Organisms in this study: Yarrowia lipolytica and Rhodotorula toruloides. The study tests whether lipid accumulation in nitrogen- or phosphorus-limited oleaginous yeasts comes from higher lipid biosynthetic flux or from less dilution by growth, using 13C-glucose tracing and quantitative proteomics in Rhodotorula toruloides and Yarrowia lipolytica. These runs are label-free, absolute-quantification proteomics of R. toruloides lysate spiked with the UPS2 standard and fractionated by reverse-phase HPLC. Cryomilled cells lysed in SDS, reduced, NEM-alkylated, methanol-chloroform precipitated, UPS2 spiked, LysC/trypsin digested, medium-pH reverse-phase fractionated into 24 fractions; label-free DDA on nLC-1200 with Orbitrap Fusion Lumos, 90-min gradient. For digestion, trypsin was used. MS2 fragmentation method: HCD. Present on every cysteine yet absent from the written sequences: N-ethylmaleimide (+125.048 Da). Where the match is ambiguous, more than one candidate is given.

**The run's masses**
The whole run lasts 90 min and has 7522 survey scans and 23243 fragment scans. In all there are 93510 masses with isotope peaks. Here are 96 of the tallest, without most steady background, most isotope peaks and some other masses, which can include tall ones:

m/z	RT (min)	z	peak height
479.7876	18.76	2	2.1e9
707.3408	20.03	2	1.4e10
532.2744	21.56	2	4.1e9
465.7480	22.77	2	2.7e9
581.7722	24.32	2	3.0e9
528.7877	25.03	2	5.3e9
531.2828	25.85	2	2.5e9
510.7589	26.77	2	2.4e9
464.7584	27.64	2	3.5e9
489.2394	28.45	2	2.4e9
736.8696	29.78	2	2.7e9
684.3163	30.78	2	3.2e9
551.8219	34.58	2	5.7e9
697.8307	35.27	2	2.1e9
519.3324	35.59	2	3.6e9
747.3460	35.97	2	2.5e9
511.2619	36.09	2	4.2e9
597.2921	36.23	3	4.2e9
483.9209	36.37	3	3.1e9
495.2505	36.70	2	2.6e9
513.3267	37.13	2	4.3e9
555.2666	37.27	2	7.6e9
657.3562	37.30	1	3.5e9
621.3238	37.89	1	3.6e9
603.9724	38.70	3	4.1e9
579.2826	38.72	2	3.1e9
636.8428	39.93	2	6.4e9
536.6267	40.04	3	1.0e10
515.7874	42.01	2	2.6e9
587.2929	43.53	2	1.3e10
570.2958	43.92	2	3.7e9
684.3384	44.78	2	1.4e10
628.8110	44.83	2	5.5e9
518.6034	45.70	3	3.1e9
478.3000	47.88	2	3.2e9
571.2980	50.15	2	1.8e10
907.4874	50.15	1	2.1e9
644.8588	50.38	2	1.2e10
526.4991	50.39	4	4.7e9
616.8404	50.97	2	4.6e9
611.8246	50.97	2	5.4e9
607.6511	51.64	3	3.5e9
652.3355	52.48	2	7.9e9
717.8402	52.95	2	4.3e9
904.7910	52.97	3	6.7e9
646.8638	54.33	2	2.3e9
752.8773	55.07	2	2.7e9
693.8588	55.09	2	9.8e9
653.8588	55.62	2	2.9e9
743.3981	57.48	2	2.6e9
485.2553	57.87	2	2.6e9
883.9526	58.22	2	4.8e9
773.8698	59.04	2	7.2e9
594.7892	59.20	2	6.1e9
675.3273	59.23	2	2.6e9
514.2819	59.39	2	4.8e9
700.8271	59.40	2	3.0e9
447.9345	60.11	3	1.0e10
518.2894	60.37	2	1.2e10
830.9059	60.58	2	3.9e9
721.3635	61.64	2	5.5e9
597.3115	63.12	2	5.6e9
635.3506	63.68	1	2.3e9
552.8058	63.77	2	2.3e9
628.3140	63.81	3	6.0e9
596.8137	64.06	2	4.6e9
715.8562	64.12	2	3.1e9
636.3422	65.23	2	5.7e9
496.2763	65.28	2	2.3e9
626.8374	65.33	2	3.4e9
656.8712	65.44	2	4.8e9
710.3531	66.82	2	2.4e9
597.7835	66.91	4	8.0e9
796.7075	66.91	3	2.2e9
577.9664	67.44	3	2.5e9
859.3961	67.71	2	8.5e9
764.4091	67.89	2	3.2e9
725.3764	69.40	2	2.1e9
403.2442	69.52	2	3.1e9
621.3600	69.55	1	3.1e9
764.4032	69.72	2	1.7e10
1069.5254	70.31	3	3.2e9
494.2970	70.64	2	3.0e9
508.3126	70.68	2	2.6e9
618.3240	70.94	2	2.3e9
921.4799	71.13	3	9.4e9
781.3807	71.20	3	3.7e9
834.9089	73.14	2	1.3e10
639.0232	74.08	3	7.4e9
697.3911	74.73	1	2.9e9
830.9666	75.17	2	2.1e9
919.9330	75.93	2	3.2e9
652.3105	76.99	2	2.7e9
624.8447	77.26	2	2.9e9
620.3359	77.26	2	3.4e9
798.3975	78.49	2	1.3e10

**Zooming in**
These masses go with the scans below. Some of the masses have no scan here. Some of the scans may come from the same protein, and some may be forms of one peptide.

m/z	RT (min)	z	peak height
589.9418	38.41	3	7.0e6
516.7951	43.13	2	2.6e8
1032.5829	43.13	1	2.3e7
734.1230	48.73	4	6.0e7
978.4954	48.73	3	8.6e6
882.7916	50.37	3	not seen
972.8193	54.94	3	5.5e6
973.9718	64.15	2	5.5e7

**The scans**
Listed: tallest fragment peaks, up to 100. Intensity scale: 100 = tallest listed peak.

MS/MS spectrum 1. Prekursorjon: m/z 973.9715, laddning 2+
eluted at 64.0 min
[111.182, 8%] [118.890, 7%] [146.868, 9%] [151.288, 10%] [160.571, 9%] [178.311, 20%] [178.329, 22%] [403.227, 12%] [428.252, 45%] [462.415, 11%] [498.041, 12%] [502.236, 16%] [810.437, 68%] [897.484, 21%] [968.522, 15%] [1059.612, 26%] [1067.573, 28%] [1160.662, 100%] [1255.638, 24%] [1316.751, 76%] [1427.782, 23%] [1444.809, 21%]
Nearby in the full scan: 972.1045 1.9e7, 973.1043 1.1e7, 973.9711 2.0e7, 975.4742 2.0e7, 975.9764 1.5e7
Fragment annotation:
810.437 → y8
428.252 → y4
1067.573 → y11
1255.638 → y13
968.522 → y10
Candidate peptides:
1. ALGSMMTGMVASPPTSPPSK (90%)
Source protein: BY PROTMAP: gi|342319036|gb|EGU10988.1| Proteophosphoglycan ppg4 [Rhodotorula glutinis ATCC 204091] (FGENESH: predicted gene_14.71, A0A0K3CQA3)
Probable co-eluting peptide: GSTQQQGVTSTNALVDVIK/2 at m/z 973.51, with y10 1059.612, y11 1160.662, y13 1316.751, y14 1444.809

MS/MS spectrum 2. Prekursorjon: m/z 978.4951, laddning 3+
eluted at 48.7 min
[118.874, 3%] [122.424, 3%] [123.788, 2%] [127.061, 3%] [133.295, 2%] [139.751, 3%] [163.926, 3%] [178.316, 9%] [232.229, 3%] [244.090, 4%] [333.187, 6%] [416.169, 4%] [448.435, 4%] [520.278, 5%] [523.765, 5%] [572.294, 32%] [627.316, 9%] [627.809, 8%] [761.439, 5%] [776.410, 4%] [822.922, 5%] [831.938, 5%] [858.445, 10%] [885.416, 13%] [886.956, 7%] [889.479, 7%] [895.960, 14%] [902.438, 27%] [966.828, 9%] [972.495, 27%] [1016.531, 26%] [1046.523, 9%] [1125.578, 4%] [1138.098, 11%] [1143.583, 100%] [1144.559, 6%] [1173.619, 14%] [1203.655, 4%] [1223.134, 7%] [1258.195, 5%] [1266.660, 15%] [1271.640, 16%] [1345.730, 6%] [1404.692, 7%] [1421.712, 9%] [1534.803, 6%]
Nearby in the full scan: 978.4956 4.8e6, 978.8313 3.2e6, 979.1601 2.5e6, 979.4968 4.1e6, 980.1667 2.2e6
Fragment annotation:
1143.583 → y11
572.294 → y11^2
972.495 → precursor-H2O^3
902.438 → b9
1016.531 → y19^2
1271.640 → y12
1266.660 → y24^2
895.960 → b17^2
1173.619 → y22^2
885.416 → b9-NH3
1138.098 → y21^2
858.445 → y8
627.316 → y12-H2O^2
1046.523 → y10
1421.712 → b14
627.809 → y12-NH3^2
886.956 → b17-H2O^2
1223.134 → y23^2
1404.692 → b14-NH3
333.187 → y3
1534.803 → b15
831.938 → b16^2
822.922 → b16-H2O^2
520.278 → internal-PPPLD
523.765 → y10^2
1125.578 → y11-H2O
244.090 → b2
Candidate peptides:
1. QDGTSVASRPPPLDLQQPSTSTSHLSAR (90%)
Source protein: BY PROTMAP: gi|342319036|gb|EGU10988.1| Proteophosphoglycan ppg4 [Rhodotorula glutinis ATCC 204091] (FGENESH: predicted gene_14.71, A0A0K3CQA3)

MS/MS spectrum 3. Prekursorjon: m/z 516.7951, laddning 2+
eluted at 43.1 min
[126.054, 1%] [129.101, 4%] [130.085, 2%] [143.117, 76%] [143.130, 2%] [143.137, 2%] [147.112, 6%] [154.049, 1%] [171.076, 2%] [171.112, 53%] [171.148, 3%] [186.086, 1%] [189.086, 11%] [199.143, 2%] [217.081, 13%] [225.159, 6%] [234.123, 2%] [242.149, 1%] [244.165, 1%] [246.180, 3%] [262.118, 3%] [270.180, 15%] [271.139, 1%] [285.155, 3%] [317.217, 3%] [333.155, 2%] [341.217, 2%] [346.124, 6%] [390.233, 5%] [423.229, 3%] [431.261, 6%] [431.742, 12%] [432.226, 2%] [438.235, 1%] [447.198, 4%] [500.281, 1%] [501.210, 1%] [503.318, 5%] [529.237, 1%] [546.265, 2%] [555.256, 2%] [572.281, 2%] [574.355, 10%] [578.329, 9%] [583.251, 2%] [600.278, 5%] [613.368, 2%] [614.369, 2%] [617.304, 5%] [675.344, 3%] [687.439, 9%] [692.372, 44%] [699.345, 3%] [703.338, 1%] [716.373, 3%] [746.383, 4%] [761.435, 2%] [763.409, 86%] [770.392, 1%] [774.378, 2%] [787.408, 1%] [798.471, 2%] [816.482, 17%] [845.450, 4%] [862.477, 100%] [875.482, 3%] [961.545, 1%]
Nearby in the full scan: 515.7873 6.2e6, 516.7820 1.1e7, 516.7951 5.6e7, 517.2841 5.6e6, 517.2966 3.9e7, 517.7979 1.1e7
Fragment annotation:
862.477 → y8
763.409 → y7
143.117 → a2
171.112 → b2
692.372 → y6
270.180 → b3
431.742 → y8^2
578.329 → y5
147.112 → y1
431.261 → y4
129.101 → y1-H2O
746.383 → y7-NH3
447.198 → internal-ANFN
845.450 → y8-NH3
317.217 → y3
171.148 → internal-VV-CO
246.180 → y2
285.155 → internal-VAN
423.229 → y8-NH3^2
262.118 → internal-NF
675.344 → y6-NH3
699.345 → b7-NH3
716.373 → b7
341.217 → b4
199.143 → internal-VV
130.085 → y1-NH3
432.226 → internal-VANF
333.155 → internal-ANF
234.123 → internal-NF-CO
186.086 → internal-AN
961.545 → y9
438.235 → b5-NH3
787.408 → b8
Candidate peptides:
1. AVVANFNAVK (99%)
Source protein: DUF7729 domain-containing protein (FGENESH: predicted gene_12.157, A0A0K3CSH2)

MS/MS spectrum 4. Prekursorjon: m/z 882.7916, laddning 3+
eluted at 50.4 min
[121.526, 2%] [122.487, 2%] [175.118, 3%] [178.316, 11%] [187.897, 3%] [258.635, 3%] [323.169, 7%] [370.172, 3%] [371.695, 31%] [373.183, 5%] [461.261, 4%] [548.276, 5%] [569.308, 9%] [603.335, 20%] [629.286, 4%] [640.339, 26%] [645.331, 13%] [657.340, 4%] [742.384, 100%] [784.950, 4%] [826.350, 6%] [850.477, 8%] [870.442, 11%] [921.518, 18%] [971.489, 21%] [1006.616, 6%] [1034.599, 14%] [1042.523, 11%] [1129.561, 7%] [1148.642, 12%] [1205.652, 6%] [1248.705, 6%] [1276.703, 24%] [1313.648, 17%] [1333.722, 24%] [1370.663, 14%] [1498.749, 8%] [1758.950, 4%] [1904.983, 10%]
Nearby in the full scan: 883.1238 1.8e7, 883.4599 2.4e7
Fragment annotation:
742.384 → y8
371.695 → y8^2
640.339 → b6
1333.722 → b14
1276.703 → b13
971.489 → y10
603.335 → b12^2
921.518 → b9
1313.648 → y14
1034.599 → b10
1370.663 → y15
645.331 → y7
1148.642 → b11
870.442 → y9
1042.523 → y11
1904.983 → b20
569.308 → b5
850.477 → b8
323.169 → y7^2
1129.561 → y12
1248.705 → a13
1205.652 → b12
548.276 → y6
373.183 → b3
461.261 → b9^2
175.118 → y1
Candidate peptides:
1. RSEPVAPLALNGAGPSSATQPPAGASSR (99%)
Source protein: BY PROTMAP: gi|342319036|gb|EGU10988.1| Proteophosphoglycan ppg4 [Rhodotorula glutinis ATCC 204091] (FGENESH: predicted gene_14.71, A0A0K3CQA3)

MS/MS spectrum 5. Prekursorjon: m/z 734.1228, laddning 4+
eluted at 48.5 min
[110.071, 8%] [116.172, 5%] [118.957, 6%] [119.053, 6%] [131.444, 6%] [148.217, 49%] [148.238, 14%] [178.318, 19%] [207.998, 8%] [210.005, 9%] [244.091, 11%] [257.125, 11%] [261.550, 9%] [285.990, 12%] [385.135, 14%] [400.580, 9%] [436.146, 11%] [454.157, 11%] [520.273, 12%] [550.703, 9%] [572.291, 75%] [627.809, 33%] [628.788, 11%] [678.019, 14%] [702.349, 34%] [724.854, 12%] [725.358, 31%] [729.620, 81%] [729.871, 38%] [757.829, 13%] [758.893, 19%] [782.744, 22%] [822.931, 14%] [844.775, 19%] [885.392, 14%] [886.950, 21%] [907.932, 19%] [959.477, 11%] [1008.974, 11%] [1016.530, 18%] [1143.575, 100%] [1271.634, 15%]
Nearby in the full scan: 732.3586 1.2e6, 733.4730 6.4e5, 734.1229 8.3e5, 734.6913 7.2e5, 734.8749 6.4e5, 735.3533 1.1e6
The same neutral mass as scan 2, at another charge and at about the same time. The peaks in common include scan 2's b2, y11, y11^2, y12 and y19^2.
Fragment annotation:
1143.575 → y11
729.620 → precursor-H2O^4
572.291 → y11^2
729.871 → precursor-NH3^4
702.349 → b14-H2O^2
627.809 → y12-NH3^2
782.744 → y22^3
886.950 → b17-H2O^2
844.775 → y24^3
758.893 → b15-H2O^2
1016.530 → y19^2
1271.634 → y12
678.019 → y19^3
822.931 → b16-H2O^2
385.135 → b4-NH3
520.273 → internal-PPPLD
244.091 → b2
257.125 → internal-QQ
110.071 → immonium H
Candidate peptides:
1. QDGTSVASRPPPLDLQQPSTSTSHLSAR (90%)
Source protein: BY PROTMAP: gi|342319036|gb|EGU10988.1| Proteophosphoglycan ppg4 [Rhodotorula glutinis ATCC 204091] (FGENESH: predicted gene_14.71, A0A0K3CQA3)

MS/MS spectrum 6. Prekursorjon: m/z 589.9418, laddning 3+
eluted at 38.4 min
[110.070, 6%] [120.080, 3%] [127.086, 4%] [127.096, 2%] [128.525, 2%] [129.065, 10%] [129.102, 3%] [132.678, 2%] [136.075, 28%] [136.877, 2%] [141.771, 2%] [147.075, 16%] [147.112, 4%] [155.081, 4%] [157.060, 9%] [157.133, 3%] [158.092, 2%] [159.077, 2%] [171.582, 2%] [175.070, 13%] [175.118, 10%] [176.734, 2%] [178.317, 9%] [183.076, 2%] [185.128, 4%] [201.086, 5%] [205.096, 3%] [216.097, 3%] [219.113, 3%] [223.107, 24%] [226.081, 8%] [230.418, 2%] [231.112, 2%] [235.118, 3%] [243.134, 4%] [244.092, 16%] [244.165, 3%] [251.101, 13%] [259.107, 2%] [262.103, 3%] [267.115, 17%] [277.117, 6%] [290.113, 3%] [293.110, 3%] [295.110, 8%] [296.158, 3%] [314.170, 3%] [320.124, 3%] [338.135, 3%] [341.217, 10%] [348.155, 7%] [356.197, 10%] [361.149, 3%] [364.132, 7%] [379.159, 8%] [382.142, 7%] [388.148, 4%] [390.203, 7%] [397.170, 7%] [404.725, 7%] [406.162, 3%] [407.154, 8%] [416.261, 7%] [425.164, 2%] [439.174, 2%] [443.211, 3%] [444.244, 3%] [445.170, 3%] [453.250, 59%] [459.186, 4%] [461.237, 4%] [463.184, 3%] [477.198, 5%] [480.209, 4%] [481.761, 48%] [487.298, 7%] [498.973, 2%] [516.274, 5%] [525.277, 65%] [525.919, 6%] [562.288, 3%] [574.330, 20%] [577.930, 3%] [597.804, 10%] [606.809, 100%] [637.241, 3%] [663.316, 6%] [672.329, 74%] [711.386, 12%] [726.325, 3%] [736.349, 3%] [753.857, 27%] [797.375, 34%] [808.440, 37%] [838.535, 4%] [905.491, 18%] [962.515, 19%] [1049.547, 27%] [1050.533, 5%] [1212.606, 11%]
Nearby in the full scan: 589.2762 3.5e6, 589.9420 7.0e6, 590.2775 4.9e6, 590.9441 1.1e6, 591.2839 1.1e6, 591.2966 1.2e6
Fragment annotation:
606.809 → y12^2
672.329 → y13^2
525.277 → y11^2
453.250 → y9^2
481.761 → y10^2
808.440 → y8
797.375 → y15^2
136.075 → immonium Y
1049.547 → y11
753.857 → y14^2
223.107 → internal-SY-CO
574.330 → y6
962.515 → y10
905.491 → y9
267.115 → internal-YM-CO
244.092 → b3-H2O
147.075 → a2
251.101 → internal-SY
175.070 → b2
711.386 → y7
1212.606 → y12
129.065 → internal-AG
356.197 → y7^2
175.118 → y1
597.804 → y12-H2O^2
157.060 → b2-H2O
295.110 → internal-YM
407.154 → b4-H2O
487.298 → y5
382.142 → internal-SYM
416.261 → y4
404.725 → y8^2
397.170 → a4
364.132 → internal-SYM-H2O
110.070 → immonium H
516.274 → y11-H2O^2
127.086 → internal-GP-CO
185.128 → internal-AL
155.081 → internal-GP
320.124 → internal-SSY-H2O
444.244 → y9-H2O^2
338.135 → internal-SSY
216.097 → internal-SAG
157.133 → internal-AL-CO
262.103 → b3
235.118 → internal-PH
425.164 → b4
159.077 → internal-SA
158.092 → y1-NH3
Candidate peptides:
1. SSSYMYSGPPHSAGALR (99%)
Source protein: BY PROTMAP: gi|342319036|gb|EGU10988.1| Proteophosphoglycan ppg4 [Rhodotorula glutinis ATCC 204091] (FGENESH: predicted gene_14.71, A0A0K3CQA3)

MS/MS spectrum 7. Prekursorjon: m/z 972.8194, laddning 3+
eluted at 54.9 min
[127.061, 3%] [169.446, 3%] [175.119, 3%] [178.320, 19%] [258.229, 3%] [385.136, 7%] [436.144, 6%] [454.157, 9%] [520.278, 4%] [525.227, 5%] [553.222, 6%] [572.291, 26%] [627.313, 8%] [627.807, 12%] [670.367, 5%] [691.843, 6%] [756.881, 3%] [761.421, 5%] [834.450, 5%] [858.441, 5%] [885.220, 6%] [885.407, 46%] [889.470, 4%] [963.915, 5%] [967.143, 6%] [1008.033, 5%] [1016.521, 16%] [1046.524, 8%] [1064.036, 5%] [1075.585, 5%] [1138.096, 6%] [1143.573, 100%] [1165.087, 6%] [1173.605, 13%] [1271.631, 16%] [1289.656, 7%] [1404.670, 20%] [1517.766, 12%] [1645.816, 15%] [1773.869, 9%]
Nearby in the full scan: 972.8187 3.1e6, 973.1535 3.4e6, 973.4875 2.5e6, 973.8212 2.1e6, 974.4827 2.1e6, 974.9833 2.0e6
Compared with scan 5, the neutral mass is about 17.03 Da lighter. Shared peaks include that scan's y11, y11^2, y12 and y19^2.
Fragment annotation:
1143.573 → y11
885.407 → b9
572.291 → y11^2
1404.670 → b14
1016.521 → y19^2
1271.631 → y12
1645.816 → b16
1173.605 → y22^2
627.807 → y12-NH3^2
1517.766 → b15
1773.869 → b17
454.157 → b5-H2O
1046.524 → y10
627.313 → y12-H2O^2
385.136 → b4
1289.656 → b13
1138.096 → y21^2
1165.087 → y22-NH3^2
691.843 → y13-NH3^2
553.222 → b6-H2O
967.143 → precursor-NH3^3
670.367 → y6
858.441 → y8
520.278 → internal-PPPLD
175.119 → y1
756.881 → y14^2
Candidate peptides:
1. (-17.03)-QDGTSVASRPPPLDLQQPSTSTSHLSAR (90%)
Source protein: BY PROTMAP: gi|342319036|gb|EGU10988.1| Proteophosphoglycan ppg4 [Rhodotorula glutinis ATCC 204091] (FGENESH: predicted gene_14.71, A0A0K3CQA3)

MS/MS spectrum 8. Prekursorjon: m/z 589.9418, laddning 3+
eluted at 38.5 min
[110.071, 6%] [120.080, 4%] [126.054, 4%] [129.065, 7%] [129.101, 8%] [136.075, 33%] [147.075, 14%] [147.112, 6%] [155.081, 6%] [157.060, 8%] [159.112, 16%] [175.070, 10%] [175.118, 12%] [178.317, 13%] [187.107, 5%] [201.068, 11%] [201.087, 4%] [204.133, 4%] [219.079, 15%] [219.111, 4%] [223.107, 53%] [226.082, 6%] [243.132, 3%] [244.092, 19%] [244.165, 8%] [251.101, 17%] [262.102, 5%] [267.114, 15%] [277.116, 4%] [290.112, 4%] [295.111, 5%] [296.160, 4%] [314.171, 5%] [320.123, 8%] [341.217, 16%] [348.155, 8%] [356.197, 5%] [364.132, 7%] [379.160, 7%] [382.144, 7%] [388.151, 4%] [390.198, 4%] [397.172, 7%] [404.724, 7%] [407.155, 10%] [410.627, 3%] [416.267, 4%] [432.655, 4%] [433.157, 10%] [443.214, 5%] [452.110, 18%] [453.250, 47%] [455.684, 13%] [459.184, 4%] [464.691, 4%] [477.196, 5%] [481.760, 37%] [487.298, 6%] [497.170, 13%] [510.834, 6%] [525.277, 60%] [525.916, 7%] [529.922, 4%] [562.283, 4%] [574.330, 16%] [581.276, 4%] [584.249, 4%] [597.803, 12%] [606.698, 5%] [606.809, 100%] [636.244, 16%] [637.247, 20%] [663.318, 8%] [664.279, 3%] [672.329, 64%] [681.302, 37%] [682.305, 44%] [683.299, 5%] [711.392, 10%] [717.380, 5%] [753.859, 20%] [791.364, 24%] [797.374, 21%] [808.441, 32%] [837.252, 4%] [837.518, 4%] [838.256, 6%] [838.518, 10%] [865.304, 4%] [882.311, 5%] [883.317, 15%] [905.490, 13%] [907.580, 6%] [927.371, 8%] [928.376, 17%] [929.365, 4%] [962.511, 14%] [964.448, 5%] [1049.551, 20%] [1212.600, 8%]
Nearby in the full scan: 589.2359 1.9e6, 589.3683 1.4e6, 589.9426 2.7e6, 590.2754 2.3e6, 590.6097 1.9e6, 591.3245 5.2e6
The same precursor as scan 6 and at about the same time. The peaks in common include that scan's y10^2, y11, y11^2, y12, y12^2, y13^2, y14^2 and y15^2.
Fragment annotation:
606.809 → y12^2
672.329 → y13^2
525.277 → y11^2
223.107 → internal-SY-CO
453.250 → y9^2
481.760 → y10^2
136.075 → immonium Y
808.441 → y8
797.374 → y15^2
753.859 → y14^2
1049.551 → y11
244.092 → b3-H2O
251.101 → internal-SY
574.330 → y6
267.114 → internal-YM-CO
962.511 → y10
147.075 → a2
905.490 → y9
597.803 → y12-H2O^2
175.118 → y1
407.155 → b4-H2O
711.392 → y7
175.070 → b2
1212.600 → y12
157.060 → b2-H2O
663.318 → y13-H2O^2
129.065 → internal-AG
364.132 → internal-SYM-H2O
382.144 → internal-SYM
404.724 → y8^2
155.081 → internal-GP
110.071 → immonium H
487.298 → y5
295.111 → internal-YM
356.197 → y7^2
262.102 → b3
Candidate peptides:
1. SSSYMYSGPPHSAGALR (99%)
Source protein: BY PROTMAP: gi|342319036|gb|EGU10988.1| Proteophosphoglycan ppg4 [Rhodotorula glutinis ATCC 204091] (FGENESH: predicted gene_14.71, A0A0K3CQA3)

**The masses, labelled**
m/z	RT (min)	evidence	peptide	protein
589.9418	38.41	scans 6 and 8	SSSYMYSGPPHSAGALR	BY PROTMAP: gi|342319036|gb|EGU10988.1| Proteophosphoglycan ppg4 [Rhodotorula glutinis ATCC 204091] (A0A0K3CQA3)
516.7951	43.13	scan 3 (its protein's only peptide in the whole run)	AVVANFNAVK	DUF7729 domain-containing protein (A0A0K3CSH2) (rests on one peptide)
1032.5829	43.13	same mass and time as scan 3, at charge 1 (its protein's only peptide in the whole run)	AVVANFNAVK	DUF7729 domain-containing protein (A0A0K3CSH2) (rests on one peptide)
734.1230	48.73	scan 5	QDGTSVASRPPPLDLQQPSTSTSHLSAR	BY PROTMAP: gi|342319036|gb|EGU10988.1| Proteophosphoglycan ppg4 [Rhodotorula glutinis ATCC 204091] (A0A0K3CQA3)
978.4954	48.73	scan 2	QDGTSVASRPPPLDLQQPSTSTSHLSAR	BY PROTMAP: gi|342319036|gb|EGU10988.1| Proteophosphoglycan ppg4 [Rhodotorula glutinis ATCC 204091] (A0A0K3CQA3)
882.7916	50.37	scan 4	RSEPVAPLALNGAGPSSATQPPAGASSR	BY PROTMAP: gi|342319036|gb|EGU10988.1| Proteophosphoglycan ppg4 [Rhodotorula glutinis ATCC 204091] (A0A0K3CQA3)
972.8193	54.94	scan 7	(-17.03)-QDGTSVASRPPPLDLQQPSTSTSHLSAR	BY PROTMAP: gi|342319036|gb|EGU10988.1| Proteophosphoglycan ppg4 [Rhodotorula glutinis ATCC 204091] (A0A0K3CQA3)
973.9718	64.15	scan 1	ALGSMMTGMVASPPTSPPSK	BY PROTMAP: gi|342319036|gb|EGU10988.1| Proteophosphoglycan ppg4 [Rhodotorula glutinis ATCC 204091] (A0A0K3CQA3)

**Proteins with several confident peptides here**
- Scans 1, 2, 4, 5, 6, 7 and 8: 4 peptides of BY PROTMAP: gi|342319036|gb|EGU10988.1| Proteophosphoglycan ppg4 [Rhodotorula glutinis ATCC 204091] (FGENESH: predicted gene_14.71, A0A0K3CQA3). These scans cover residues 91-118, 163-190, 463-479 and 1651-1670 of its 1700 residues.